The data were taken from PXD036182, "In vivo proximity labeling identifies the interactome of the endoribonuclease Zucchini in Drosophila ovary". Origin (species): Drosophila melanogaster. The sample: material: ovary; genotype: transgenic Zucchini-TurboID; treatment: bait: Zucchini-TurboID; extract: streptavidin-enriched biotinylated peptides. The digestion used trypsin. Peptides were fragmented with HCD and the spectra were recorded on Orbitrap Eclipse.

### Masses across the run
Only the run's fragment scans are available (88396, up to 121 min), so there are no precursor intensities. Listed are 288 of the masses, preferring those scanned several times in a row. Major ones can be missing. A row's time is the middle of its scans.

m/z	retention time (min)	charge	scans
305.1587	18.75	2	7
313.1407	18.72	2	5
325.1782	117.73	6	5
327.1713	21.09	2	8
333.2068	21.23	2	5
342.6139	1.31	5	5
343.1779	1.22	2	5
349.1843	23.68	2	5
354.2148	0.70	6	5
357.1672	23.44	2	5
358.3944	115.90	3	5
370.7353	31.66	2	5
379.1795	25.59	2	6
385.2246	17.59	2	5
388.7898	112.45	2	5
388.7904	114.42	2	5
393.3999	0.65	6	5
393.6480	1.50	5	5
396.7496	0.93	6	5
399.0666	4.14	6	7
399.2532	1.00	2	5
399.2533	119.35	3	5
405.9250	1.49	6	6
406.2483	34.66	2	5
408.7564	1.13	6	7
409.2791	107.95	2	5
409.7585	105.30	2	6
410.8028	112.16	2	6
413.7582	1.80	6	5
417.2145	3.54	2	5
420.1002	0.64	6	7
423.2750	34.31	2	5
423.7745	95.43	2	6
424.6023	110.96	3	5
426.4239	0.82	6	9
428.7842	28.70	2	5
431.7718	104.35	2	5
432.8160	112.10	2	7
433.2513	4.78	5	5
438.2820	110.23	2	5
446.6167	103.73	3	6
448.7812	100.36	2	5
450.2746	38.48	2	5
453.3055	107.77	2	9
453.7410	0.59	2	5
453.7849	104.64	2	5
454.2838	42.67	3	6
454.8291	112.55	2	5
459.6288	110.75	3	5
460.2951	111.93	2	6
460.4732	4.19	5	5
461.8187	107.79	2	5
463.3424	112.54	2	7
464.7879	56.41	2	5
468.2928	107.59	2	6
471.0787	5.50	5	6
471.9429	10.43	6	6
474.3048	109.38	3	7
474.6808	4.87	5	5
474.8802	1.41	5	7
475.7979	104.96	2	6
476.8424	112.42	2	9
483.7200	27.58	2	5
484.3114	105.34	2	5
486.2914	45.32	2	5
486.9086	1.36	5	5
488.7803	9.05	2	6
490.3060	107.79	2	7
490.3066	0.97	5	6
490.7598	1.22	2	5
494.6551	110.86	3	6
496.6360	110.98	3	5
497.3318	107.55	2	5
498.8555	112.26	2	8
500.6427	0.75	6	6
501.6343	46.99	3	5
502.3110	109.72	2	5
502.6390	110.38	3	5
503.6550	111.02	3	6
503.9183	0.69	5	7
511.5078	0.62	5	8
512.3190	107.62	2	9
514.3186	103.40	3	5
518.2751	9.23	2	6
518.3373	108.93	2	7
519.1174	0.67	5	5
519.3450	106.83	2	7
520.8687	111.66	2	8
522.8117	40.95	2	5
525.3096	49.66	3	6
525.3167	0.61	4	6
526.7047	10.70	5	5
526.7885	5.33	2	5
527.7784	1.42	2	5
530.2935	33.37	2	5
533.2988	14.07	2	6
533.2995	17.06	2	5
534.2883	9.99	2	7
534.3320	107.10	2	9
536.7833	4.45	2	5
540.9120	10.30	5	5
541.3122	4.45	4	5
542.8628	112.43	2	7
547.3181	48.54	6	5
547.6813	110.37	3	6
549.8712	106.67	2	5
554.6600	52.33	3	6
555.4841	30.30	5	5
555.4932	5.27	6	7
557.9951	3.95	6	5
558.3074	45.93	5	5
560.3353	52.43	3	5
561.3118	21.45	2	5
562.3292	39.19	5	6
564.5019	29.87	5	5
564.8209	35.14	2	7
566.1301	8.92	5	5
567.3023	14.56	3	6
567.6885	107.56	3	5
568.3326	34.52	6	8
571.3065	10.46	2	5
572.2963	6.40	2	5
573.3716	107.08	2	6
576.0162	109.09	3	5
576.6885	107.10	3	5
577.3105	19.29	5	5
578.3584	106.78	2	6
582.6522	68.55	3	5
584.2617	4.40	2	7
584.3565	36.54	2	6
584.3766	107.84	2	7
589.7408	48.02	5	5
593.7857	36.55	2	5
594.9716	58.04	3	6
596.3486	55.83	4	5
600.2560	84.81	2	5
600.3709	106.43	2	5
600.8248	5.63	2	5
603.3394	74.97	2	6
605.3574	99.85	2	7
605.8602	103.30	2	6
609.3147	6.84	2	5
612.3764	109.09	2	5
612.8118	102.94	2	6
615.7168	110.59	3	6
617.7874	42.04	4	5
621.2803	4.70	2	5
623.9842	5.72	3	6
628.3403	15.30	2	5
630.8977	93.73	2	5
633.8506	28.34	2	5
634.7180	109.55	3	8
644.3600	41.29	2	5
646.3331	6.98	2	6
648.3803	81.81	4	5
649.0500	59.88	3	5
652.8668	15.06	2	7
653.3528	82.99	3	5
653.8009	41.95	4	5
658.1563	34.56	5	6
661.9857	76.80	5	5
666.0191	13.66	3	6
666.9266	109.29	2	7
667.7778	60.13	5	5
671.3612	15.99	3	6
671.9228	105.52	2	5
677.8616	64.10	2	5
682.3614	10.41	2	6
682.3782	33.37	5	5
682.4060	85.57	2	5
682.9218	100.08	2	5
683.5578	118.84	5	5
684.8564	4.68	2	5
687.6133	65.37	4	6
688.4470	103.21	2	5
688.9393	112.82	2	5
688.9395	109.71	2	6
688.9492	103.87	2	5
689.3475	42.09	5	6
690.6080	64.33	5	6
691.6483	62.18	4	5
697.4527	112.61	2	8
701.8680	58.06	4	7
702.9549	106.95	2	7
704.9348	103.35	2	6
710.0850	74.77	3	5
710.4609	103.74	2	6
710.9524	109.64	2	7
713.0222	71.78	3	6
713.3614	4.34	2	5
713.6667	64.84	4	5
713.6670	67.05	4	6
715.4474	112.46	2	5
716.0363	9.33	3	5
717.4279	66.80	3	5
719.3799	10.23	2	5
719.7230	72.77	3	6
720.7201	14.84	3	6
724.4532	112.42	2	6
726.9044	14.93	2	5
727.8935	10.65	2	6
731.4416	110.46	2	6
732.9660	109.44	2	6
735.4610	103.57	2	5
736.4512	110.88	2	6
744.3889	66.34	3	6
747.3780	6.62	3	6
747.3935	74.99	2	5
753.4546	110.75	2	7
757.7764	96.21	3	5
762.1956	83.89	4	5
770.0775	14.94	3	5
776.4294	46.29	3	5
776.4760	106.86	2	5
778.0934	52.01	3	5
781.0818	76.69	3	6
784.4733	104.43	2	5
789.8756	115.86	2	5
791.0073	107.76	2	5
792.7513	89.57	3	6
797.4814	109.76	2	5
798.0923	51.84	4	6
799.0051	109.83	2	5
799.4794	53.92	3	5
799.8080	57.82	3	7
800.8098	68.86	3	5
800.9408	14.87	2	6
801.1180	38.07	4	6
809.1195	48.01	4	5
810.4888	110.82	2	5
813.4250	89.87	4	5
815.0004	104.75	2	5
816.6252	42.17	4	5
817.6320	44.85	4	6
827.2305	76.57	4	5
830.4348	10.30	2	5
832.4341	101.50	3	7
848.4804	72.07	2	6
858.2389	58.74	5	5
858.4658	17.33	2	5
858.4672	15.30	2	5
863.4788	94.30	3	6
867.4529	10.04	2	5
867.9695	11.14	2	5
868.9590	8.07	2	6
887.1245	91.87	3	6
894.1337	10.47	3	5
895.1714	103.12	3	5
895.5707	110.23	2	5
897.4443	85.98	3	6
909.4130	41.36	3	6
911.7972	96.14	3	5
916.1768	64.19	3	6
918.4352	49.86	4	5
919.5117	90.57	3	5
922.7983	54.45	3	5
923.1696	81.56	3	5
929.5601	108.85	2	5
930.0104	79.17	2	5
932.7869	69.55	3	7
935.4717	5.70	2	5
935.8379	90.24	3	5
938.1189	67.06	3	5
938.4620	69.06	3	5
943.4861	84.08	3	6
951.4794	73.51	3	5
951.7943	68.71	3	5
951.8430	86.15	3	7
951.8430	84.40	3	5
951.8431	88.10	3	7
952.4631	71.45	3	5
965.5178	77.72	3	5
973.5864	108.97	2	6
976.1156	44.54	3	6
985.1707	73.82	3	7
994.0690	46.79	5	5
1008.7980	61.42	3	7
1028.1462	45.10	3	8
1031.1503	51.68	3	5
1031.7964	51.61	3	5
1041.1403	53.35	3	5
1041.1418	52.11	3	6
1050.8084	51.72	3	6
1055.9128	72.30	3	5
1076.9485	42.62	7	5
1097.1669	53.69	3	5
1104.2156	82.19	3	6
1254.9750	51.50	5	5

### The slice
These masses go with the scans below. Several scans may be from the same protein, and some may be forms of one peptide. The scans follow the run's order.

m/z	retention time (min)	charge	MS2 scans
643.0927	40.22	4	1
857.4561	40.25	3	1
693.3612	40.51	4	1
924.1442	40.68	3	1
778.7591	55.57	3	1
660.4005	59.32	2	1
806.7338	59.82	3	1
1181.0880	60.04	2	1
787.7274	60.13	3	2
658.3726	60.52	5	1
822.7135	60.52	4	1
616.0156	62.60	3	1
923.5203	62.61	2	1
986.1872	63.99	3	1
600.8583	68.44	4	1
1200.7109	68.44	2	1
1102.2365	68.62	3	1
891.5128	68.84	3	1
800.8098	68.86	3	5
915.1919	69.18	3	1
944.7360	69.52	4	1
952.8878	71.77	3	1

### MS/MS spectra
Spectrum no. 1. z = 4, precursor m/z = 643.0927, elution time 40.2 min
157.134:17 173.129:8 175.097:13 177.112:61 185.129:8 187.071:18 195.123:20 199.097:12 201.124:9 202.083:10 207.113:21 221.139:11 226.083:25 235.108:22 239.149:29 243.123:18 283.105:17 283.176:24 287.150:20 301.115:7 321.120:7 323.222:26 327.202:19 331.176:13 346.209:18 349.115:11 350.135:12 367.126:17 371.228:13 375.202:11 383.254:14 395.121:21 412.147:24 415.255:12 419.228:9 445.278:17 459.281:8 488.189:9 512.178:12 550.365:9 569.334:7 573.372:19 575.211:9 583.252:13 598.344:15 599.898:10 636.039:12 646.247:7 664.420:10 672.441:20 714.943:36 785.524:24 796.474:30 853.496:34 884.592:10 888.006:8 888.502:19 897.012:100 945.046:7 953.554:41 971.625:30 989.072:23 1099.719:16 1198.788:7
Candidate peptides:
1. ENGEYALSNYTEVKSVIVKVAQK (99%)
Protein: aldehyde dehydrogenase (NAD(+)) (Aldh, A9J7N9)
Marked peaks:
  897.01 y16²⁺
  953.55 y17²⁺
  714.94 y13²⁺
  853.50 y15²⁺
  971.63 y9
  796.47 y14²⁺
  226.08 b2-H2O
  412.15 b4-H2O
  785.52 y7
  989.07 y18²⁺
  235.11 int(YA)
  207.11 int(YA-CO)
  672.44 y6
  573.37 y5
  888.50 y16-NH3²⁺
  187.07 int(GE)
  346.21 y3
  157.13 int(AL-CO)
  283.11 b3-H2O
  445.28 y4
  1099.72 y10
  598.34 y16³⁺
  350.14 int(GEY)
  636.04 y17³⁺
  202.08 int(SN)
  599.90 y11²⁺
  664.42 y12²⁺
  884.59 y8
  550.37 y10²⁺
  575.21 b5-H2O
  201.12 int(LS)
  888.01 y16-H2O²⁺
  185.13 int(AL)
  173.13 int(LS-CO)
  945.05 y17-NH3²⁺
  1198.79 y11
  569.33 y15³⁺
  301.12 b3
  646.25 b6-H2O

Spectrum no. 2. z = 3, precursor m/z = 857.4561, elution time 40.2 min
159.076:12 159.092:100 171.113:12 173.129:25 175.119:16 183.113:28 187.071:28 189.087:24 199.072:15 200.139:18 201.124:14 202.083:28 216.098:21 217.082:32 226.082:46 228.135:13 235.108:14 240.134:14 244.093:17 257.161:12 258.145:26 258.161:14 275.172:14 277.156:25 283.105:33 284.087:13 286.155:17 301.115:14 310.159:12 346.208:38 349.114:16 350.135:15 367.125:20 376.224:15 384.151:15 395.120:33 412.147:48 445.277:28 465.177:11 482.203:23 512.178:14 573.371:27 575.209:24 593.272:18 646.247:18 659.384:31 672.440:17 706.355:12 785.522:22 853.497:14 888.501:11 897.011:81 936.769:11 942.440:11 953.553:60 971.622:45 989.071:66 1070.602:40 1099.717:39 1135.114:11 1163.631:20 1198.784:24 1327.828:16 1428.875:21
Candidate peptides:
1. ENGEYALSNYTEVKSVIVKVAQK as its M+1 isotope (99%)
Protein: aldehyde dehydrogenase (NAD(+)) (Aldh, A9J7N9)
Marked peaks:
  897.01 y16²⁺
  989.07 y18²⁺
  953.55 y17²⁺
  412.15 b4-H2O
  226.08 b2-H2O
  971.62 y9
  1070.60 y19²⁺
  1099.72 y10
  346.21 y3
  283.11 b3-H2O
  445.28 y4
  183.11 int(LS-H2O)
  202.08 int(SN)
  187.07 int(GE)
  573.37 y5
  258.15 y2-NH3
  173.13 int(LS-CO)
  1198.78 y11
  575.21 b5-H2O
  785.52 y7
  1428.88 y13
  216.10 a2
  1163.63 y21²⁺
  646.25 b6-H2O
  672.44 y6
  244.09 b2
  1327.83 y12
  350.14 int(GEY)
  201.12 int(LS)
  301.12 b3
  275.17 y2
  853.50 y15²⁺
  235.11 int(YA)
  284.09 b3-NH3
  171.11 int(VA)
  159.08 int(GE-CO)
  257.16 y2-H2O
  888.50 y16-NH3²⁺
  1135.11 y20²⁺

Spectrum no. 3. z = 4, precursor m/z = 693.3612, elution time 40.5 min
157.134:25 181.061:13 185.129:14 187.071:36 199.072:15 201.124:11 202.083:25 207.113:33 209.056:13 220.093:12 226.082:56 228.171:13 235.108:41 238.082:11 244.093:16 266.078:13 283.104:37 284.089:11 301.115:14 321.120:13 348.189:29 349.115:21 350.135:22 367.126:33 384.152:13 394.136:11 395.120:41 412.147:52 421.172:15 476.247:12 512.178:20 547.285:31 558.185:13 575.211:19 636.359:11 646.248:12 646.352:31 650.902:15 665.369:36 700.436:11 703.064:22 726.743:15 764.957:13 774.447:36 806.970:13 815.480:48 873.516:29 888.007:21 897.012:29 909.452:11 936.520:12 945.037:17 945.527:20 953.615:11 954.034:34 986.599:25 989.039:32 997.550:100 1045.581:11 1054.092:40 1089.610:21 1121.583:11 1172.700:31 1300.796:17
Relative to scan 1, the neutral mass is about 201.07 Da heavier. Shared peaks include scan 1's b3. Shifted by that mass: that scan's y3 to 547.29 (y5 here), y4 to 646.35 (y6 here), y5 to 774.45 (y7 here), y6 to 873.52 (y8 here), y7 to 986.60 (y9 here).
Candidate peptides:
1. ENGEYALSNYTEVKSVIVKVAQKNS (99%)
Protein: aldehyde dehydrogenase (NAD(+)) (Aldh, A9J7N9)
Marked peaks:
  997.55 y18²⁺
  226.08 b2-H2O
  412.15 b4-H2O
  815.48 y15²⁺
  235.11 int(YA)
  1054.09 y19²⁺
  283.10 b3-H2O
  187.07 int(GE)
  665.37 y18³⁺
  774.45 y7
  954.03 y17²⁺
  207.11 int(YA-CO)
  989.04 y18-NH3²⁺
  547.29 y5
  1172.70 y11
  646.35 y6
  897.01 y16²⁺
  348.19 y3
  873.52 y8
  202.08 y2-H2O
  157.13 int(AL-CO)
  986.60 y9
  703.06 y19³⁺
  350.14 int(GEY)
  888.01 y16-H2O²⁺
  1089.61 y20²⁺
  945.53 y17-NH3²⁺
  575.21 b5-H2O
  945.04 y17-H2O²⁺
  1300.80 y12
  244.09 b2
  650.90 y12²⁺
  726.74 y20³⁺
  421.17 int(GEYA)
  185.13 int(AL)
  301.12 b3
  806.97 y15-NH3²⁺
  764.96 y14²⁺
  228.17 int(VK)
  220.09 y2
  476.25 y4
  646.25 b6-H2O
  284.09 b3-NH3
  1045.58 y19-NH3²⁺
  636.36 y17³⁺
  700.44 y13²⁺
  201.12 int(LS)

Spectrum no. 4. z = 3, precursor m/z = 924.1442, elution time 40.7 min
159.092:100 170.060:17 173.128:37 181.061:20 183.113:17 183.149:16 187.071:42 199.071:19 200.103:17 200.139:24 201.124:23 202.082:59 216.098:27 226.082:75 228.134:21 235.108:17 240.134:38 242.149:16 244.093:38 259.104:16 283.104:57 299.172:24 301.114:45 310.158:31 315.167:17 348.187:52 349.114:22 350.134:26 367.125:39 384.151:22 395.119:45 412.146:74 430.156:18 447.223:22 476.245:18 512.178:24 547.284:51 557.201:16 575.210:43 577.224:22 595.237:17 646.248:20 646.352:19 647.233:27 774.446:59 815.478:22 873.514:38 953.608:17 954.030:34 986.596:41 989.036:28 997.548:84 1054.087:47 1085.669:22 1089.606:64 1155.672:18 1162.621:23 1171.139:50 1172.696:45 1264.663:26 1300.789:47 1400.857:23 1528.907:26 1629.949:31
The same neutral mass as scan 3, at another charge and at about the same time. The peaks in common include that scan's y9, y11, y12, y15²⁺, y17²⁺, y18²⁺, y19²⁺ and y20²⁺.
Candidate peptides:
1. ENGEYALSNYTEVKSVIVKVAQKNS (99%)
Protein: aldehyde dehydrogenase (NAD(+)) (Aldh, A9J7N9)
Marked peaks:
  997.55 y18²⁺
  226.08 b2-H2O
  412.15 b4-H2O
  1089.61 y20²⁺
  202.08 y2-H2O
  774.45 y7
  283.10 b3-H2O
  348.19 y3
  547.28 y5
  1171.14 y21²⁺
  1300.79 y12
  1054.09 y19²⁺
  1172.70 y11
  301.11 b3
  575.21 b5-H2O
  187.07 int(GE)
  986.60 y9
  873.51 y8
  244.09 b2
  173.13 int(LS-CO)
  954.03 y17²⁺
  1629.95 y15
  989.04 y18-NH3²⁺
  216.10 a2
  647.23 b6-NH3
  1528.91 y14
  350.13 int(GEY)
  299.17 int(VAQ)
  201.12 int(LS)
  1162.62 y21-NH3²⁺
  1085.67 y10
  815.48 y15²⁺
  646.25 b6-H2O
  646.35 y6
  430.16 b4
  476.25 y4
  1155.67 y11-NH3
  315.17 y6-NH3²⁺
  183.11 int(LS-H2O)
  235.11 int(YA)
  200.10 int(AQ)

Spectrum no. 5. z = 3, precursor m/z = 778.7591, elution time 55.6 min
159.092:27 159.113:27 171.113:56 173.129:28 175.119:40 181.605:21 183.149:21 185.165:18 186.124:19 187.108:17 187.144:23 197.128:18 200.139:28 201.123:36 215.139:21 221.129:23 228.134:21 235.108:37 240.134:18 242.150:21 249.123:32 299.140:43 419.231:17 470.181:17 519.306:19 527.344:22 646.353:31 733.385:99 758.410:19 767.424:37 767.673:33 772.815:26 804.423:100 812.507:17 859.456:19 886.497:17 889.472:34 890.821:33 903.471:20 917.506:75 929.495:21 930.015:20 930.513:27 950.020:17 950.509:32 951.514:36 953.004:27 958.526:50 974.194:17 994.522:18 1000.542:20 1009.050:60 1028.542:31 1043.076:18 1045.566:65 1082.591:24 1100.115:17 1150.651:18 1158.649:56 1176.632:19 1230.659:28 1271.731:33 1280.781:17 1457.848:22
Candidate peptides:
1. VAFTGSTDVGKLIQLASGNTNLK (99%)
Protein: aldehyde dehydrogenase (NAD(+)) (Aldh, A9J7N9)
Marked peaks:
  804.42 y8
  733.39 y7
  917.51 y9
  1045.57 y10
  1009.05 y20²⁺
  171.11 b2
  1158.65 y11
  958.53 y19²⁺
  1271.73 y12
  249.12 int(FT)
  646.35 y6
  1028.54 y10-NH3
  200.14 int(NL-CO)
  930.51 y18²⁺ 13C
  1082.59 y21²⁺
  221.13 int(FT-CO)
  228.13 int(NL)
  242.15 int(IQ)
  1000.54 y20-NH3²⁺
  930.02 y18²⁺
  1176.63 b12
  186.12 int(GK)
  950.02 y19-NH3²⁺
  886.50 y17²⁺
  419.23 b4

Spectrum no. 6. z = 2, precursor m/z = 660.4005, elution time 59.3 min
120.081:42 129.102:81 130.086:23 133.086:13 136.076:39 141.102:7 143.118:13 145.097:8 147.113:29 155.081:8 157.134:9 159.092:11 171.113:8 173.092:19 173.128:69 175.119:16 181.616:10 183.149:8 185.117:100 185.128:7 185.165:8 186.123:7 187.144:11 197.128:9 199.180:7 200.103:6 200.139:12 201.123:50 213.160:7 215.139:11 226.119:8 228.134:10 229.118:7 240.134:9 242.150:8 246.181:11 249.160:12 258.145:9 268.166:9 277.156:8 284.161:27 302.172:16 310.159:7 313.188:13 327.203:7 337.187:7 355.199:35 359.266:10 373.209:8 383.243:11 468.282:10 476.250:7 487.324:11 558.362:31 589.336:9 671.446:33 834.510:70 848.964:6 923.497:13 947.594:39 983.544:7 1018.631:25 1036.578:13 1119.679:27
Candidate peptides:
1. SLTALYIAQLVK (99%)
Protein: aldehyde dehydrogenase (NAD(+)) (Aldh, A9J7N9)
Marked peaks:
  129.10 y1-H2O
  834.51 y7
  173.13 a2
  201.12 b2
  136.08 Y immonium
  947.59 y8
  355.20 b4-H2O
  671.45 y6
  558.36 y5
  147.11 y1
  1119.68 y10
  284.16 b3-H2O
  1018.63 y9
  130.09 y1-NH3
  173.09 int(TA)
  302.17 b3
  313.19 int(IAQ)
  249.16 int(LY-CO)
  215.14 int(LT)
  487.32 y4
  246.18 y2
  187.14 int(LT-CO)
  359.27 y3
  468.28 b5-H2O
  157.13 int(AL-CO)
  197.13 int(LT-H2O)
  277.16 int(LY)
  145.10 int(TA-CO)
  373.21 b4
  185.17 int(LV-CO)
  155.08 int(TA-H2O)
  242.15 int(QL)
  213.16 int(LV)
  185.13 int(AL)
  476.25 int(YIAQ)
  200.10 int(AQ)

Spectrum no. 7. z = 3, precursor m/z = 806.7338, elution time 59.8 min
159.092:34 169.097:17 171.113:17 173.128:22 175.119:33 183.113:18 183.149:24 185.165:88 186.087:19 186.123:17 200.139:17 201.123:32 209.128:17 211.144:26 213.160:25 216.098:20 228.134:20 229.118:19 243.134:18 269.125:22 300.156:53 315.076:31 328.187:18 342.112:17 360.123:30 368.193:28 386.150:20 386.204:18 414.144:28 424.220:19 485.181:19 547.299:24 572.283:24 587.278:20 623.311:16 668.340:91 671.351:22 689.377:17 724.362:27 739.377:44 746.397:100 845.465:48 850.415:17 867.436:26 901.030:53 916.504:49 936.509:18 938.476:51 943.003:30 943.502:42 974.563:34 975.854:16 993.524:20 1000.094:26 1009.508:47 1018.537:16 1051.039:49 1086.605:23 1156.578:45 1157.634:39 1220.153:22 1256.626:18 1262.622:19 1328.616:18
Candidate peptides:
1. [Carbamidomethyl]-AGTVWVNTYNVFAAQAPFGGYK (60%)
2. something unlisted (40%)
Protein: aldehyde dehydrogenase (NAD(+)) (Aldh, A9J7N9), if the peptide is right
Marked peaks:
  668.34 y6
  938.48 y9
  1009.51 y10
  1156.58 y11
  739.38 y7
  159.09 W immonium
  368.19 b4-H2O
  867.44 y8
  572.28 b5
  269.13 b3-H2O
  671.35 b6
  424.22 y4
  1262.62 b11
  186.09 b2
  386.20 b4
  850.42 y8-NH3

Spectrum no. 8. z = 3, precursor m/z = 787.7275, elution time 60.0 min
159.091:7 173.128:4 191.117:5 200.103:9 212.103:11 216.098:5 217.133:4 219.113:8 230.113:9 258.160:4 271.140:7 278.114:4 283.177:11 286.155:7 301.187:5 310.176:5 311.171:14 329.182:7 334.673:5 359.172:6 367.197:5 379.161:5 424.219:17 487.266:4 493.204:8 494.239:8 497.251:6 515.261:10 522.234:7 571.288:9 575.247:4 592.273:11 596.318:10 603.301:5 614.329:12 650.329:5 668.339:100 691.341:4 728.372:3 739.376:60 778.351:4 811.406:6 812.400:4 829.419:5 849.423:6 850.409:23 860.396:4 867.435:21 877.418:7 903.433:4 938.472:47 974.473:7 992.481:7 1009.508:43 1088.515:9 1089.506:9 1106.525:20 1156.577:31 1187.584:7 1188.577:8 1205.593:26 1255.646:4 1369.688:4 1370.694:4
Candidate peptides:
1. AGTVWVNTYNVFAAQAPFGGYK (99%)
Protein: aldehyde dehydrogenase (NAD(+)) (Aldh, A9J7N9)
Marked peaks:
  668.34 y6
  739.38 y7
  938.47 y9
  1009.51 y10
  1156.58 y11
  1205.59 b11
  850.41 y8-NH3
  867.44 y8
  1106.53 b10
  424.22 y4
  311.17 b4-H2O
  614.33 b6
  212.10 b3-H2O
  515.26 b5
  596.32 b6-H2O
  1089.51 b10-NH3
  230.11 b3
  571.29 y5
  1088.52 b10-H2O
  200.10 int(AQ)
  219.11 int(FA)
  493.20 int(NTYN)
  1188.58 b11-NH3
  329.18 b4
  992.48 b9
  159.09 W immonium
  271.14 int(AAQ)
  286.16 int(VW)
  522.23 int(PFGGY)
  974.47 b9-H2O
  1187.58 b11-H2O
  497.25 b5-H2O
  811.41 b8-H2O
  359.17 int(PFGG)
  301.19 a4
  334.67 y6²⁺
  379.16 int(NTY)
  310.18 y2
  367.20 y3
  191.12 int(FA-CO)
  216.10 int(NT)
  829.42 b8
  1255.65 y12
  258.16 int(VW-CO)
  487.27 a5
  1370.69 y13 13C
  278.11 int(YN)
  812.40 b8-NH3
  1369.69 y13
  728.37 b7

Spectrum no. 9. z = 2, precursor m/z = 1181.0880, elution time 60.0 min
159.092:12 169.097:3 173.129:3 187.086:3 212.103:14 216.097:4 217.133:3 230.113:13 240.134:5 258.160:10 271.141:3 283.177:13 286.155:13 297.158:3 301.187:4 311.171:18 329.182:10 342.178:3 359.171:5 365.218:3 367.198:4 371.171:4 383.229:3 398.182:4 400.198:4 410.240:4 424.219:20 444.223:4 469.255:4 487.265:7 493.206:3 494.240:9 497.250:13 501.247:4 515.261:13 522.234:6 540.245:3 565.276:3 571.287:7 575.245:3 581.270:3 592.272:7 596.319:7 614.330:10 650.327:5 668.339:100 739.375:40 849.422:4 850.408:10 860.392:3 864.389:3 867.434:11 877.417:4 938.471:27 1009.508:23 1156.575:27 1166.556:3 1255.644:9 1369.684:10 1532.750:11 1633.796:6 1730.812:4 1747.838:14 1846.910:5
The same neutral mass as scan 8, at another charge and at about the same time. Recurring here: scan 8's y6, y7, y8, y9, y10, y11, y12 and y13.
Candidate peptides:
1. AGTVWVNTYNVFAAQAPFGGYK (99%)
Protein: aldehyde dehydrogenase (NAD(+)) (Aldh, A9J7N9)
Marked peaks:
  668.34 y6
  739.38 y7
  938.47 y9
  1156.58 y11
  1009.51 y10
  424.22 y4
  311.17 b4-H2O
  1747.84 y16
  212.10 b3-H2O
  286.16 int(VW)
  497.25 b5-H2O
  515.26 b5
  230.11 b3
  159.09 W immonium
  1532.75 y14
  867.43 y8
  1369.68 y13
  614.33 b6
  850.41 y8-NH3
  329.18 b4
  258.16 int(VW-CO)
  1255.64 y12
  596.32 b6-H2O
  571.29 y5
  487.27 a5
  522.23 int(PFGGY)
  1633.80 y15
  1846.91 y17
  359.17 int(PFGG)
  367.20 y3
  216.10 int(NT)
  1730.81 y16-NH3
  444.22 int(GTVW)
  301.19 a4
  400.20 int(WVN)
  501.25 int(WVNT)
  271.14 int(AAQ)
  342.18 int(AAQA)
  297.16 int(QAP)
  493.21 int(NTYN)
  169.10 int(AP)

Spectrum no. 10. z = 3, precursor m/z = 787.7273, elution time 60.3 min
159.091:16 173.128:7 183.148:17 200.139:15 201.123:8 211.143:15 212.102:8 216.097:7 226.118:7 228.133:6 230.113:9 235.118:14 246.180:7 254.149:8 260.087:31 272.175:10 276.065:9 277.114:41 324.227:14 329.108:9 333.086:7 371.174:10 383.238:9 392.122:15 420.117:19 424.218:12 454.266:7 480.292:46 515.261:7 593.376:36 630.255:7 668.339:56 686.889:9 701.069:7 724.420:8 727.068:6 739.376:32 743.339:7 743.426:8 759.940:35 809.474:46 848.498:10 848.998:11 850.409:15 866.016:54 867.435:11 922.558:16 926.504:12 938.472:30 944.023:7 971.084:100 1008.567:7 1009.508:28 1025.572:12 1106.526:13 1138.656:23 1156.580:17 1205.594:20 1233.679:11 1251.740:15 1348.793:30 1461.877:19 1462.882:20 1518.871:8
The same precursor as scan 8 and at about the same time. Shared peaks include scan 8's b11, y4, y6, y7, y8, y9, y10 and y11.
Candidate peptides:
1. AGTVWVNTYNVFAAQAPFGGYK (90%)
Protein: aldehyde dehydrogenase (NAD(+)) (Aldh, A9J7N9)
Marked peaks:
  668.34 y6
  739.38 y7
  938.47 y9
  1009.51 y10
  1205.59 b11
  1156.58 y11
  159.09 W immonium
  850.41 y8-NH3
  1106.53 b10
  424.22 y4
  867.44 y8
  230.11 b3
  212.10 b3-H2O
  515.26 b5
Likely co-fragmented peptide: SGDC[Carbamidomethyl]PILVATAVAARGLDIPHVK, charge 3, m/z 787.43; its peaks: y2 246.18, b3 260.09, y3 383.24, b4 420.12, y4 480.29, y5 593.38, b6 630.26, b7 743.34, y15 1518.87

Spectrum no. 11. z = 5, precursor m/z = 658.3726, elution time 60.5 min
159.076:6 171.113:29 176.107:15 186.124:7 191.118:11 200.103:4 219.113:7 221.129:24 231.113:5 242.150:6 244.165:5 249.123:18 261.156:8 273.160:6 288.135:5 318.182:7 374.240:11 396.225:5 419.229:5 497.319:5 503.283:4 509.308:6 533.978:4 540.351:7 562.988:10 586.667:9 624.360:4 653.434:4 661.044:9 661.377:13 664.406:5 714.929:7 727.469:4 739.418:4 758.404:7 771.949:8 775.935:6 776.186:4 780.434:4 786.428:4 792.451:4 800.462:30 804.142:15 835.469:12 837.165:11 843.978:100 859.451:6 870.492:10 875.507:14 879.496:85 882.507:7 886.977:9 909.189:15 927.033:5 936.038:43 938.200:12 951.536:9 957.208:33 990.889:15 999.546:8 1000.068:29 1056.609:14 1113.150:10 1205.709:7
Candidate peptides:
1. VAFTGSTDVGKLIQLASGNTNLKRVTLELGGK (99%)
Protein: aldehyde dehydrogenase (NAD(+)) (Aldh, A9J7N9)
Marked peaks:
  843.98 y16²⁺
  879.50 y17²⁺
  936.04 y18²⁺
  957.21 y28³⁺
  800.46 y15²⁺
  171.11 b2
  1000.07 y19²⁺
  221.13 int(FT-CO)
  249.12 int(FT)
  990.89 y29³⁺
  909.19 y26³⁺
  804.14 y23³⁺
  1056.61 y20²⁺
  875.51 y25³⁺
  835.47 y16-NH3²⁺
  938.20 y27³⁺
  191.12 int(AF-CO)
  837.17 y24³⁺
  374.24 y4
  1113.15 y21²⁺
  562.99 y16³⁺
  870.49 y17-H2O²⁺
  586.67 y17³⁺
  261.16 y3
  771.95 y14²⁺
  318.18 b3
  186.12 y2-H2O
  1205.71 y23²⁺
  219.11 int(AF)
  714.93 y13²⁺
  242.15 int(IQ)
  159.08 int(TG)
  231.11 int(FT-H2O)
  927.03 y18-H2O²⁺
  419.23 b4
  664.41 y12²⁺
  624.36 y18³⁺
  503.28 y5
  533.98 y15³⁺

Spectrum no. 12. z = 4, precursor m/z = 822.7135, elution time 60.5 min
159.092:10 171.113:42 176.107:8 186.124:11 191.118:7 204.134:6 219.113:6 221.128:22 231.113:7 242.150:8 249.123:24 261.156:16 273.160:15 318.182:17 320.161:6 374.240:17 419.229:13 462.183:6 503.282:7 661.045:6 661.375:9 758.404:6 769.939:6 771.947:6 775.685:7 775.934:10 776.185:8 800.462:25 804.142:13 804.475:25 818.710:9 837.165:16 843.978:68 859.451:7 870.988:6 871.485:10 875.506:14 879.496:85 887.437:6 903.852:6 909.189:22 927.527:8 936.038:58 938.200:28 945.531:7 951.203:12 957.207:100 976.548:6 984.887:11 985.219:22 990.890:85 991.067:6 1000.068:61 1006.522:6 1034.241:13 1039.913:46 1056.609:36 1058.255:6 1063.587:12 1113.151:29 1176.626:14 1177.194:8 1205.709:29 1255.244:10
Same neutral mass as scan 11, in a different charge state and at about the same time. Shared peaks include that scan's y23²⁺, y23³⁺, y24³⁺, y25³⁺, y26³⁺, y27³⁺, y28³⁺ and y29³⁺.
Candidate peptides:
1. VAFTGSTDVGKLIQLASGNTNLKRVTLELGGK (99%)
Protein: aldehyde dehydrogenase (NAD(+)) (Aldh, A9J7N9)
Marked peaks:
  957.21 y28³⁺
  879.50 y17²⁺
  990.89 y29³⁺
  843.98 y16²⁺
  1000.07 y19²⁺
  936.04 y18²⁺
  1039.91 y30³⁺
  171.11 b2
  1056.61 y20²⁺
  1113.15 y21²⁺
  1205.71 y23²⁺
  938.20 y27³⁺
  804.48 y23³⁺ 13C
  800.46 y15²⁺
  249.12 int(FT)
  909.19 y26³⁺
  221.13 int(FT-CO)
  374.24 y4
  318.18 b3
  837.17 y24³⁺
  261.16 y3
  875.51 y25³⁺
  1176.63 b12
  419.23 b4
  804.14 y23³⁺
  1063.59 y31³⁺
  186.12 y2-H2O
  871.49 y17-NH3²⁺ 13C
  1255.24 y24²⁺
  1177.19 y22²⁺
  242.15 int(IQ)
  927.53 y18-NH3²⁺
  191.12 int(AF-CO)
  231.11 int(FT-H2O)
  503.28 y5
  991.07 y19-H2O²⁺
  219.11 int(AF)
  870.99 y17-NH3²⁺
  320.16 int(AFT)
  204.13 y2
  771.95 y14²⁺

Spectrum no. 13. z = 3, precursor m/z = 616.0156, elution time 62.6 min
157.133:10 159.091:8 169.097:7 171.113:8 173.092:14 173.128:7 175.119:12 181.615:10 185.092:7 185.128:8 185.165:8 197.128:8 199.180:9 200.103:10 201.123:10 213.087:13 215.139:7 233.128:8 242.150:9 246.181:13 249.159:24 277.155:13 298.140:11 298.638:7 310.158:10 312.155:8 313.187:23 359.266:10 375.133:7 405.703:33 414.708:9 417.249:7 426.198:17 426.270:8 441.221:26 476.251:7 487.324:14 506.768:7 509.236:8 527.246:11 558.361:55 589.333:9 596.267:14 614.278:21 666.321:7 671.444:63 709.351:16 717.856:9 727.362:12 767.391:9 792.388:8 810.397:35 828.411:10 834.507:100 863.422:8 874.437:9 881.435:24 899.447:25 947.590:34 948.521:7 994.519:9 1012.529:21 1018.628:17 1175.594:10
Relative to scan 6, this peptide measures about 526.24 Da heavier. Recurring here: that scan's y2, y3, y4, y5, y6, y7, y8 and y9. Shifted by that mass: scan 6's b2 to 727.36 (b7 here), b3 to 828.41 (b8 here), b4 to 899.45 (b9 here).
Candidate peptides:
1. PAEQTSLTALYIAQLVK (99%)
Protein: aldehyde dehydrogenase (NAD(+)) (Aldh, A9J7N9)
Marked peaks:
  834.51 y7
  671.44 y6
  558.36 y5
  810.40 b8-H2O
  947.59 y8
  899.45 b9
  881.44 b9-H2O
  249.16 int(LY-CO)
  313.19 int(IAQ)
  614.28 b6
  1012.53 b10
  426.20 b4
  1018.63 y9
  709.35 b7-H2O
  173.09 int(TA)
  596.27 b6-H2O
  487.32 y4
  277.16 int(LY)
  246.18 y2
  727.36 b7
  527.25 b5
  298.14 b3
  828.41 b8
  200.10 int(AQ)
  1175.59 b11
  359.27 y3
  157.13 int(AL-CO)
  201.12 int(SL)
  994.52 b10-H2O
  242.15 int(QL)
  426.27 int(IAQL)
  509.24 b5-H2O
  197.13 int(LT-H2O)
  185.13 int(AL)
  173.13 int(SL-CO)
  476.25 int(YIAQ)
  169.10 b2
  215.14 int(LT)

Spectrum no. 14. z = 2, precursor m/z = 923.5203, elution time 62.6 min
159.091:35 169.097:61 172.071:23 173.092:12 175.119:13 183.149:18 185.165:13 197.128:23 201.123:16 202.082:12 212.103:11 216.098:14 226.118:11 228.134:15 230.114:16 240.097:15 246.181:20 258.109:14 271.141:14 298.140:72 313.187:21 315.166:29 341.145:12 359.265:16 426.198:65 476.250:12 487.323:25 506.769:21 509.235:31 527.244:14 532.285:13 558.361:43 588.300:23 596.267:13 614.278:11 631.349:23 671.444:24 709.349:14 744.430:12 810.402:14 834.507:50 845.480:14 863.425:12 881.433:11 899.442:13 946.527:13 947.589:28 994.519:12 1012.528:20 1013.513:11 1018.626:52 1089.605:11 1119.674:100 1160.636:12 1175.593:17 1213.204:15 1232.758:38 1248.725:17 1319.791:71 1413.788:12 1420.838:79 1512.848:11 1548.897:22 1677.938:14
The same neutral mass as scan 13, at another charge and at about the same time. The peaks in common include that scan's y2, y3, y4, y5, y6, y7, y8 and y9.
Candidate peptides:
1. PAEQTSLTALYIAQLVK (99%)
Protein: aldehyde dehydrogenase (NAD(+)) (Aldh, A9J7N9)
Marked peaks:
  1119.67 y10
  1420.84 y13
  298.14 b3
  1319.79 y12
  426.20 b4
  169.10 b2
  1018.63 y9
  834.51 y7
  558.36 y5
  1232.76 y11
  509.24 b5-H2O
  947.59 y8
  487.32 y4
  671.44 y6
  1548.90 y14
  313.19 int(IAQ)
  246.18 y2
  1012.53 b10
  1175.59 b11
  230.11 int(QT)
  359.27 y3
  201.12 int(SL)
  240.10 int(EQ-H2O)
  1677.94 y15
  258.11 int(EQ)
  527.24 b5
  709.35 b7-H2O
  810.40 b8-H2O
  596.27 b6-H2O
  899.44 b9
  994.52 b10-H2O
  173.09 int(TA)
  476.25 int(YIAQ)
  212.10 int(QT-H2O)
  614.28 b6
  881.43 b9-H2O

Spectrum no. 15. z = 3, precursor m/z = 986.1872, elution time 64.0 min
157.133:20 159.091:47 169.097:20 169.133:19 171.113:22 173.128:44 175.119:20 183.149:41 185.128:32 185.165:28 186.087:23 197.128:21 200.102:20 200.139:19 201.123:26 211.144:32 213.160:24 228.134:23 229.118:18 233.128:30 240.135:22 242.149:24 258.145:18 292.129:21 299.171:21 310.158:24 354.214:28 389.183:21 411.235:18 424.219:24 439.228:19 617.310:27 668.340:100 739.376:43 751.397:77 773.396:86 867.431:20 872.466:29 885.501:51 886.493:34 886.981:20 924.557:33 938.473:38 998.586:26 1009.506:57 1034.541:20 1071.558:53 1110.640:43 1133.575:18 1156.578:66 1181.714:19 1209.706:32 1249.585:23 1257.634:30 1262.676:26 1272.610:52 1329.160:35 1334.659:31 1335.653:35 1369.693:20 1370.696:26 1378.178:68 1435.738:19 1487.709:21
Compared with scan 9, the neutral mass is about 595.38 Da heavier. The peaks in common include scan 9's y4, y6, y7, y8, y9, y10, y11 and y13. Moved by the same mass: scan 9's b4 to 924.56 (b10 here), b5 to 1110.64 (b11 here), b6 to 1209.71 (b12 here).
Candidate peptides:
1. IVGGLRAGTVWVNTYNVFAAQAPFGGYK (90%)
Protein: aldehyde dehydrogenase (NAD(+)) (Aldh, A9J7N9)
Marked peaks:
  668.34 y6
  1156.58 y11
  1009.51 y10
  159.09 W immonium
  739.38 y7
  1110.64 b11
  938.47 y9
  924.56 b10
  1209.71 b12
  185.17 a2
  354.21 b8-NH3²⁺
  1370.70 y13 13C
  213.16 b2
  424.22 y4
  228.13 int(GGL)
  240.14 int(GTV-H2O)
  867.43 y8
  1369.69 y13
  1181.71 a12
  258.15 int(GTV)

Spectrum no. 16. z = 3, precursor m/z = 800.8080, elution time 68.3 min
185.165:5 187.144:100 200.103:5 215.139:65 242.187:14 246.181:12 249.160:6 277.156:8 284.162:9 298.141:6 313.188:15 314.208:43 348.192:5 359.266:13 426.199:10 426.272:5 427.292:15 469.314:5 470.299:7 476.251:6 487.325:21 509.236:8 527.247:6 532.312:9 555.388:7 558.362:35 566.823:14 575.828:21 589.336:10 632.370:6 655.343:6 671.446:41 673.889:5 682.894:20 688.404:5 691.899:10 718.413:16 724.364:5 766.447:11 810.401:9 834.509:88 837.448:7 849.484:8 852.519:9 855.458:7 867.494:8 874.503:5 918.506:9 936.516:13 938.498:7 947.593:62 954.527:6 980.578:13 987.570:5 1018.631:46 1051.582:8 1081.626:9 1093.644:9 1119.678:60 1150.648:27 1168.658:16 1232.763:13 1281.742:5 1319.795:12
Compared with scan 14, this peptide measures about 554.38 Da heavier. Shared peaks include that scan's y5, y6, y7, y8, y9, y10, y11 and y12. Moved by the same mass: scan 14's b3 to 852.52 (b8 here), b4 to 980.58 (b9 here), b5 to 1081.63 (b10 here), b6 to 1168.66 (b11 here).
Candidate peptides:
1. TIVLKPAEQTSLTALYIAQLVK (99%)
Protein: aldehyde dehydrogenase (NAD(+)) (Aldh, A9J7N9)
Marked peaks:
  187.14 a2
  834.51 y7
  215.14 b2
  947.59 y8
  1119.68 y10
  1018.63 y9
  314.21 b3
  671.45 y6
  558.36 y5
  1150.65 b11-H2O
  575.83 b11-H2O²⁺
  487.33 y4
  682.89 b13-H2O²⁺
  1168.66 b11
  718.41 b14-H2O²⁺
  427.29 b4
  313.19 int(IAQ)
  242.19 int(LK)
  980.58 b9
  359.27 y3
  1232.76 y11
  1319.80 y12
  246.18 y2
  766.45 y14-NH3²⁺
  691.90 b13²⁺
  426.20 int(PAEQ)
  1081.63 b10
  532.31 b10-H2O²⁺
  852.52 b8
  1093.64 y20²⁺
  277.16 int(LY)
  470.30 y4-NH3
  555.39 b5
  298.14 int(PAE)
  249.16 int(LY-CO)
  476.25 int(YIAQ)
  632.37 b12-H2O²⁺
  527.25 int(PAEQT)
  426.27 int(IAQL)
  469.31 y4-H2O
  200.10 int(AQ)
  987.57 y18²⁺
  1281.74 b12
  348.19 int(ALY)

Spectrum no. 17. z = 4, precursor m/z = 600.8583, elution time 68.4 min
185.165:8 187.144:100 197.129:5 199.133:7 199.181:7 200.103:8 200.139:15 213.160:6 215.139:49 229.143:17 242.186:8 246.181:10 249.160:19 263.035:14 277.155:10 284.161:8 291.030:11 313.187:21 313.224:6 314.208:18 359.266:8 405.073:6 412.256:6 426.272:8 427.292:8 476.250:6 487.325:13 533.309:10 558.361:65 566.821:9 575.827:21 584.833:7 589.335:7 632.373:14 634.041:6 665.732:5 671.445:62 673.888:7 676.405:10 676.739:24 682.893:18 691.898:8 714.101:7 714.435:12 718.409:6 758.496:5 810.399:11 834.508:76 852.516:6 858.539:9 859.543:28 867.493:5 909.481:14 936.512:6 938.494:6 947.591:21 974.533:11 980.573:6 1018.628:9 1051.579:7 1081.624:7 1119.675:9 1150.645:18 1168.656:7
The same neutral mass as scan 16, at another charge and at about the same time. The peaks in common include scan 16's y3, y4, y5, y6, y7, y8, y9 and y10.
Candidate peptides:
1. TIVLKPAEQTSLTALYIAQLVK (99%)
Protein: aldehyde dehydrogenase (NAD(+)) (Aldh, A9J7N9)
Marked peaks:
  187.14 a2
  834.51 y7
  558.36 y5
  671.45 y6
  215.14 b2
  575.83 b11-H2O²⁺
  313.19 int(IAQ)
  947.59 y8
  249.16 int(LY-CO)
  682.89 b13-H2O²⁺
  1150.65 b11-H2O
  314.21 b3
  632.37 b12-H2O²⁺
  487.33 y4
  277.16 int(LY)
  246.18 y2
  1018.63 y9
  1119.68 y10
  359.27 y3
  185.17 int(IV-CO)
  200.10 int(AQ)
  426.27 int(IAQL)
  242.19 int(LK)
  427.29 b4
  691.90 b13²⁺
  584.83 b11²⁺
  1168.66 b11
  1081.62 b10
  213.16 int(IV)
  718.41 b14-H2O²⁺
  476.25 int(YIAQ)
  980.57 b9
  412.26 int(AQLV)
  852.52 b8
  197.13 b2-H2O

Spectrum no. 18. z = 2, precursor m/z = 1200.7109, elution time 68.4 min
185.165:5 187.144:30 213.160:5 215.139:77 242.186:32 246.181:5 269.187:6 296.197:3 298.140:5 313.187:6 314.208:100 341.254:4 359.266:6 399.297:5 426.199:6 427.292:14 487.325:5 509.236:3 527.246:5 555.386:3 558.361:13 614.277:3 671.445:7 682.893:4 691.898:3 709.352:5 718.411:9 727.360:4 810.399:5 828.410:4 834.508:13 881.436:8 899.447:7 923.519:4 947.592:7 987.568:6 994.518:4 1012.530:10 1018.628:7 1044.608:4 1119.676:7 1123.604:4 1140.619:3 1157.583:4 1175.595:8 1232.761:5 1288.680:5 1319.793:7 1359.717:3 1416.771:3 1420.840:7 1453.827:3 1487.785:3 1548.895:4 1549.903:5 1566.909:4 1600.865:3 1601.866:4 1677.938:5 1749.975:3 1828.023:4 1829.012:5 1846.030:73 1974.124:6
Same neutral mass as scan 17, in a different charge state and at about the same time. Recurring here: that scan's y3, y4, y5, y6, y7, y8, y9 and y10.
Candidate peptides:
1. TIVLKPAEQTSLTALYIAQLVK (99%)
Protein: aldehyde dehydrogenase (NAD(+)) (Aldh, A9J7N9)
Marked peaks:
  314.21 b3
  215.14 b2
  1846.03 y17
  242.19 int(LK)
  187.14 a2
  427.29 b4
  558.36 y5
  834.51 y7
  718.41 b14-H2O²⁺
  1018.63 y9
  1119.68 y10
  947.59 y8
  671.45 y6
  1420.84 y13
  1319.79 y12
  987.57 y18²⁺
  426.20 int(PAEQ)
  359.27 y3
  1974.12 y18
  313.19 int(IAQ)
  1829.01 y17-NH3
  1677.94 y15
  185.17 int(IV-CO)
  527.25 int(PAEQT)
  298.14 int(PAE)
  246.18 y2
  213.16 int(IV)
  1232.76 y11
  1549.90 y14 13C
  399.30 a4
  487.33 y4
  682.89 b13-H2O²⁺
  1548.90 y14
  923.52 y17²⁺
  1566.91 b15
  1828.02 y17-H2O
  341.25 y3-H2O
  691.90 b13²⁺
  614.28 int(PAEQTS)
  555.39 b5
  296.20 b3-H2O
  1453.83 b14

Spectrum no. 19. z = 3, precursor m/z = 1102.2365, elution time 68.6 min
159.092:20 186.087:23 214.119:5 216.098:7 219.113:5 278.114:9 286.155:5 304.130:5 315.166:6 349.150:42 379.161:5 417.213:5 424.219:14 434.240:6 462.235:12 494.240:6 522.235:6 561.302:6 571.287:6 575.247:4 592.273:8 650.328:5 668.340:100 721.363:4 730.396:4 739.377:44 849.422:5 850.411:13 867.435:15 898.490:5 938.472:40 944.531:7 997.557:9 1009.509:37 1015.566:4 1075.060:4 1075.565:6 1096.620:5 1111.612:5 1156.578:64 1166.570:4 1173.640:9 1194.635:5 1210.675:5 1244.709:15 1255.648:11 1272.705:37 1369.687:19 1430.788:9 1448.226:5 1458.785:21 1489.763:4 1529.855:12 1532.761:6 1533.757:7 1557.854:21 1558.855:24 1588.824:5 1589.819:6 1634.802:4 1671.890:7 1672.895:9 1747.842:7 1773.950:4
Relative to scan 15, this peptide measures about 348.15 Da heavier. The peaks in common include that scan's y4, y6, y7, y8, y9, y10, y11 and y13. Shifted by that mass: that scan's b2 to 561.30 (b5 here), b10 to 1272.71 (b13 here), b11 to 1458.79 (b14 here), b12 to 1557.85 (b15 here).
Candidate peptides:
1. ANYIVGGLRAGTVWVNTYNVFAAQAPFGGYK (99%)
Protein: aldehyde dehydrogenase (NAD(+)) (Aldh, A9J7N9)
Marked peaks:
  668.34 y6
  1156.58 y11
  739.38 y7
  349.15 b3
  938.47 y9
  1009.51 y10
  1272.71 b13
  1558.86 b15 13C
  186.09 b2
  1557.85 b15
  1458.79 b14
  159.09 W immonium
  1369.69 y13
  867.44 y8
  1244.71 a13
  424.22 y4
  850.41 y8-NH3
  1529.86 a15
  462.24 b4
  1255.65 y12
  1672.90 b16 13C
  1173.64 b12
  997.56 b10-H2O
  1430.79 a14
  278.11 int(NY)
  1533.76 y14 13C
  216.10 int(NT)
  1671.89 b16
  1747.84 y16
  944.53 b9
  1532.76 y14
  522.24 int(PFGGY)
  561.30 b5
  571.29 y5
  315.17 int(VNT)
  434.24 a4
  1075.57 b20²⁺ 13C
  286.16 int(VW)
  379.16 int(NTY)
  214.12 int(VN)
  219.11 int(FA)
  1489.76 b29-NH3²⁺
  1015.57 b10
  1075.06 b20²⁺

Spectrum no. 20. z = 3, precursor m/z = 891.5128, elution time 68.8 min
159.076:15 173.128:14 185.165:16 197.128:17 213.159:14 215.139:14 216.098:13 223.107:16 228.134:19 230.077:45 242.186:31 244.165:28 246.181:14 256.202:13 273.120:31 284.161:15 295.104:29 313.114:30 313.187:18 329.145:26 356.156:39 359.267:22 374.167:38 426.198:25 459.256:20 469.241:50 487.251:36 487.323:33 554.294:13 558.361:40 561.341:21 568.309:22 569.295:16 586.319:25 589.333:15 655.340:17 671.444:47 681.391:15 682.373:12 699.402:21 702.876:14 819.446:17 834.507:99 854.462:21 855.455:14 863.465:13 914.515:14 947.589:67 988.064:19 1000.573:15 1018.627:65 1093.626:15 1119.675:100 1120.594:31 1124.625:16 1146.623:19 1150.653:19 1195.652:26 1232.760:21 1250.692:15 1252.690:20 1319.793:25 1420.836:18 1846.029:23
Compared with scan 18, this peptide measures about 272.11 Da heavier. Shared peaks include that scan's y7, y8, y9, y10, y11, y12, y13 and y17. Moved by the same mass: that scan's b2 to 487.25 (b5 here), b3 to 586.32 (b6 here), b4 to 699.40 (b7 here).
Candidate peptides:
1. TGNTIVLKPAEQTSLTALYIAQLVK (99%)
Protein: aldehyde dehydrogenase (NAD(+)) (Aldh, A9J7N9)
Marked peaks:
  1119.68 y10
  834.51 y7
  947.59 y8
  1018.63 y9
  469.24 b5-H2O
  671.44 y6
  558.36 y5
  356.16 b4-H2O
  374.17 b4
  487.25 b5
  487.32 y4
  273.12 b3
  242.19 int(LK)
  244.17 y4²⁺
  329.15 int(AEQ)
  1319.79 y12
  586.32 b6
  426.20 int(PAEQ)
  1846.03 y17
  359.27 y3
  568.31 b6-H2O
  854.46 b17-H2O²⁺
  699.40 b7
  1232.76 y11
  1252.69 b12
  459.26 a5
  313.19 int(IAQ)
  1420.84 y13
  197.13 int(TI-H2O)
  819.45 b16-NH3²⁺
  185.17 int(IV-CO)
  569.30 b6-NH3
  1124.63 b11
  159.08 b2
  681.39 b7-H2O
  914.52 y17-H2O²⁺
  215.14 int(TI)
  246.18 y2
  213.16 int(IV)
  863.47 b17²⁺
  216.10 int(NT)
  682.37 b7-NH3

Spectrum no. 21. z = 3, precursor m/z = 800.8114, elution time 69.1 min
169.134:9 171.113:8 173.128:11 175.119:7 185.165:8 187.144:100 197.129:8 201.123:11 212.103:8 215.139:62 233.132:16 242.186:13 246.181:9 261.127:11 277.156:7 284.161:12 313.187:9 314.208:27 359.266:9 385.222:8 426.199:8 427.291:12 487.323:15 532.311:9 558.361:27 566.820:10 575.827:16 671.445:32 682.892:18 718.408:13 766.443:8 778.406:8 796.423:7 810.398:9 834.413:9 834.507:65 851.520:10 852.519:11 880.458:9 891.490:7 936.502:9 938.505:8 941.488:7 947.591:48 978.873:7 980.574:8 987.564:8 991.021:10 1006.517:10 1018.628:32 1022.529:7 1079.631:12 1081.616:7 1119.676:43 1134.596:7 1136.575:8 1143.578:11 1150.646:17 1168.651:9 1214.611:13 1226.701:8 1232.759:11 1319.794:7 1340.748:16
The same neutral mass as scan 18, in a different charge state. Shared peaks include scan 18's y6, y7, y8, y9, y10, y11, y12 and y18²⁺.
Candidate peptides:
1. TIVLKPAEQTSLTALYIAQLVK (99%)
Protein: aldehyde dehydrogenase (NAD(+)) (Aldh, A9J7N9)
Marked peaks:
  187.14 a2
  834.51 y7
  215.14 b2
  947.59 y8
  1119.68 y10
  1018.63 y9
  671.45 y6
  558.36 y5
  314.21 b3
  682.89 b13-H2O²⁺
  1150.65 b11-H2O
  575.83 b11-H2O²⁺
  487.32 y4
  242.19 int(LK)
  718.41 b14-H2O²⁺
  427.29 b4
  173.13 int(SL-CO)
  201.12 int(SL)
  852.52 b8
  1232.76 y11
  1168.65 b11
  313.19 int(IAQ)
  246.18 y2
  532.31 b10-H2O²⁺
  359.27 y3
  766.44 y14-NH3²⁺
  197.13 b2-H2O
  987.56 y18²⁺
  426.20 int(PAEQ)
  980.57 b9
  277.16 int(LY)
  1081.62 b10
  1319.79 y12

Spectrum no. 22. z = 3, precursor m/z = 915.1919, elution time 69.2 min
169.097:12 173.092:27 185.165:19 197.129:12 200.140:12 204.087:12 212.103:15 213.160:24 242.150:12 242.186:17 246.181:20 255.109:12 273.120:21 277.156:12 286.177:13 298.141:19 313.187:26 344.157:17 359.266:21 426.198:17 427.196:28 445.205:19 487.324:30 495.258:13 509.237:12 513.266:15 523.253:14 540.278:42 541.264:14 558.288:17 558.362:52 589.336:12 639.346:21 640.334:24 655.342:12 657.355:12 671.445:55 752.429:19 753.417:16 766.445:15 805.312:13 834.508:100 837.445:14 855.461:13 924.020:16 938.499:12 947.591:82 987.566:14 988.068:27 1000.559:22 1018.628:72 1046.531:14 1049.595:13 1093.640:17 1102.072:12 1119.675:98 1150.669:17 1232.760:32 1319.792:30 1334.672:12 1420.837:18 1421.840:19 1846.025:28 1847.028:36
Compared with scan 20, this peptide measures about 71.04 Da heavier. Shared peaks include scan 20's y7, y8, y9, y10, y11, y12, y13 and y17. Moved by the same mass: scan 20's b3 to 344.16 (b4 here), b4 to 445.21 (b5 here), b5 to 558.29 (b6 here), b6 to 657.36 (b7 here).
Candidate peptides:
1. ATGNTIVLKPAEQTSLTALYIAQLVK (99%)
Protein: aldehyde dehydrogenase (NAD(+)) (Aldh, A9J7N9)
Marked peaks:
  834.51 y7
  1119.68 y10
  947.59 y8
  1018.63 y9
  671.45 y6
  558.36 y5
  540.28 b6-H2O
  1847.03 y17 13C
  1232.76 y11
  487.32 y4
  1319.79 y12
  1846.03 y17
  427.20 b5-H2O
  173.09 b2
  988.07 y18²⁺ 13C
  313.19 int(IAQ)
  213.16 int(IV)
  640.33 b7-NH3
  359.27 y3
  273.12 int(TGN)
  639.35 b7-H2O
  246.18 y2
  185.17 int(IV-CO)
  752.43 b8-H2O
  298.14 int(PAE)
  1421.84 y13 13C
  445.21 b5
  1420.84 y13
  344.16 b4
  242.19 int(LK)
  1093.64 y20²⁺
  426.20 int(PAEQ)
  558.29 b6
  753.42 b8-NH3
  212.10 b3-H2O
  766.45 y14-NH3²⁺
  987.57 y18²⁺
  541.26 b6-NH3
  286.18 int(LTA)
  1049.60 b11-NH3
  255.11 int(TGN-H2O)
  242.15 int(QL)
  169.10 int(PA)
  589.34 b12-H2O²⁺
  277.16 int(LY)
  657.36 b7

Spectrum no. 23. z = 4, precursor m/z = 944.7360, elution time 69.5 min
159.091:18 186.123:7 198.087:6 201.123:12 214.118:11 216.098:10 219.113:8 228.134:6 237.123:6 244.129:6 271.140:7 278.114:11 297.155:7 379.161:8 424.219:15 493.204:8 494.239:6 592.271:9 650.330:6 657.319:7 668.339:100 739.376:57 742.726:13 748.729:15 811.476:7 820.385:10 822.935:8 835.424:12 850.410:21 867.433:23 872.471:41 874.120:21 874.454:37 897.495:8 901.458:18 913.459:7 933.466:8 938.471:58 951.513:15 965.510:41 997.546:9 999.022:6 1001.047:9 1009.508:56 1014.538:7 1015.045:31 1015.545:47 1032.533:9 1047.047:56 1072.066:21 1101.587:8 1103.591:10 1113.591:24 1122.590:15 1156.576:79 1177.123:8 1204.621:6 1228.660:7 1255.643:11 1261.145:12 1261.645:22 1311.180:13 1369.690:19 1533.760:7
Compared with scan 19, the neutral mass is about 471.23 Da heavier. Shared peaks include scan 19's y6, y7, y8, y9, y10, y11, y12 and y13. Shifted by that mass: that scan's b2 to 657.32 (b6 here), b3 to 820.39 (b7 here), b4 to 933.47 (b8 here), b5 to 1032.53 (b9 here).
Candidate peptides:
1. DLDKANYIVGGLRAGTVWVNTYNVFAAQAPFGGYK (99%)
Protein: aldehyde dehydrogenase (NAD(+)) (Aldh, A9J7N9)
Marked peaks:
  668.34 y6
  1156.58 y11
  938.47 y9
  739.38 y7
  1009.51 y10
  1015.55 b19²⁺ 13C
  872.47 b17²⁺
  965.51 b18²⁺
  874.45 b24³⁺ 13C
  1015.05 b19²⁺
  1113.59 b21-H2O²⁺
  867.43 y8
  1261.65 b23²⁺ 13C
  874.12 b24³⁺
  1072.07 b20²⁺
  850.41 y8-NH3
  1369.69 y13
  159.09 W immonium
  424.22 y4
  1122.59 b21²⁺
  748.73 b21³⁺
  1261.15 b23²⁺
  201.12 a2
  278.11 int(NY)
  1255.64 y12
  214.12 int(VN)
  216.10 int(NT)
  820.39 b7
  1032.53 b9
  822.94 b16²⁺
  379.16 int(NTY)
  493.20 int(NTYN)
  219.11 int(FA)
  933.47 b8
  271.14 int(AAQ)
  186.12 int(VN-CO)
  297.16 int(QAP)
  657.32 b6
  244.13 int(DK)
  228.13 int(GGL)
  198.09 int(NT-H2O)

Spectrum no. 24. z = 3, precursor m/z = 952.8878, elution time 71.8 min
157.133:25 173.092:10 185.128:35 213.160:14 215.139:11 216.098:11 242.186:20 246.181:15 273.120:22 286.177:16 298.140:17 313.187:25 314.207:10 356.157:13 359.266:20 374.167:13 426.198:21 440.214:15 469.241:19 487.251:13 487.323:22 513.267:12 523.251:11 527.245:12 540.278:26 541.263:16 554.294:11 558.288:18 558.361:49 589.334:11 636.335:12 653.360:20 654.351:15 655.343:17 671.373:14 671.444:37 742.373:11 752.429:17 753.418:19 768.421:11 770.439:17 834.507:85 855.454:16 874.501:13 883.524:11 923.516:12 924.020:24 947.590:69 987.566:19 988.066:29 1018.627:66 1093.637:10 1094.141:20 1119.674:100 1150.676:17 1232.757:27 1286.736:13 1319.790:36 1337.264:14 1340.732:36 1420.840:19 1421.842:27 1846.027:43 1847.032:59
Against scan 22, the neutral mass is about 113.09 Da heavier. The peaks in common include that scan's y9, y10, y11, y12, y13, y17, y18²⁺ and y20²⁺. Moved by the same mass: scan 22's b2 to 286.18 (b3 here), b5 to 558.29 (b6 here), b6 to 671.37 (b7 here), b7 to 770.44 (b8 here).
Candidate peptides:
1. LATGNTIVLKPAEQTSLTALYIAQLVK (99%)
Protein: aldehyde dehydrogenase (NAD(+)) (Aldh, A9J7N9)
Marked peaks:
  1119.67 y10
  834.51 y7
  947.59 y8
  1018.63 y9
  1847.03 y17 13C
  558.36 y5
  1846.03 y17
  671.44 y6
  1319.79 y12
  185.13 b2
  988.07 y18²⁺ 13C
  1421.84 y13 13C
  1232.76 y11
  540.28 b6-H2O
  157.13 a2
  313.19 int(IAQ)
  924.02 y17²⁺ 13C
  487.32 y4
  273.12 int(TGN)
  426.20 int(PAEQ)
  1094.14 y20²⁺ 13C
  653.36 b7-H2O
  359.27 y3
  242.19 int(LK)
  987.57 y18²⁺
  1420.84 y13
  753.42 b8-NH3
  558.29 b6
  752.43 b8-H2O
  298.14 int(PAE)
  770.44 b8
  286.18 b3
  541.26 b6-NH3
  246.18 y2
  654.35 b7-NH3
  440.21 b5-NH3
  213.16 int(IV)
  671.37 b7
  374.17 int(TGNT)
  923.52 y17²⁺
  527.25 int(PAEQT)
  215.14 int(TI)
  216.10 int(NT)
  883.52 b9
  173.09 int(AT)
  314.21 int(TIV)
  1093.64 y20²⁺

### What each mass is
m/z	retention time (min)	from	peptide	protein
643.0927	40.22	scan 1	ENGEYALSNYTEVKSVIVKVAQK	Aldh
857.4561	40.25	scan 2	ENGEYALSNYTEVKSVIVKVAQK as its M+1 isotope	Aldh
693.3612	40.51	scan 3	ENGEYALSNYTEVKSVIVKVAQKNS	Aldh
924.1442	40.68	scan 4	ENGEYALSNYTEVKSVIVKVAQKNS	Aldh
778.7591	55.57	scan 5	VAFTGSTDVGKLIQLASGNTNLK	Aldh
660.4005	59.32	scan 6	SLTALYIAQLVK	Aldh
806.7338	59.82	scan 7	[Carbamidomethyl]-AGTVWVNTYNVFAAQAPFGGYK (uncertain)	Aldh, if the peptide is right
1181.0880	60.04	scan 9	AGTVWVNTYNVFAAQAPFGGYK	Aldh
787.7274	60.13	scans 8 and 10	AGTVWVNTYNVFAAQAPFGGYK	Aldh
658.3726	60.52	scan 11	VAFTGSTDVGKLIQLASGNTNLKRVTLELGGK	Aldh
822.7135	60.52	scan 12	VAFTGSTDVGKLIQLASGNTNLKRVTLELGGK	Aldh
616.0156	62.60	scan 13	PAEQTSLTALYIAQLVK	Aldh
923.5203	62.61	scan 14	PAEQTSLTALYIAQLVK	Aldh
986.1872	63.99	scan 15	IVGGLRAGTVWVNTYNVFAAQAPFGGYK	Aldh
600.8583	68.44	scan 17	TIVLKPAEQTSLTALYIAQLVK	Aldh
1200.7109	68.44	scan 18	TIVLKPAEQTSLTALYIAQLVK	Aldh
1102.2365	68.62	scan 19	ANYIVGGLRAGTVWVNTYNVFAAQAPFGGYK	Aldh
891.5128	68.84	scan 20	TGNTIVLKPAEQTSLTALYIAQLVK	Aldh
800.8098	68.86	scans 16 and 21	TIVLKPAEQTSLTALYIAQLVK	Aldh
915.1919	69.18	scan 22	ATGNTIVLKPAEQTSLTALYIAQLVK	Aldh
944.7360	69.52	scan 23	DLDKANYIVGGLRAGTVWVNTYNVFAAQAPFGGYK	Aldh
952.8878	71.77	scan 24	LATGNTIVLKPAEQTSLTALYIAQLVK	Aldh

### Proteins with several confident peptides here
- Scans 1, 2, 3, 4, 5, 6, 8, 9, 10, 11, 12, 13, 14, 15, 16, 17, 18, 19, 20, 21, 22, 23 and 24: 14 peptides of aldehyde dehydrogenase (NAD(+)) (Aldh, A9J7N9). These scans cover residues 203-229, 260-291, 455-489 and 496-520 of its 520 residues. Scan 7 may belong here too.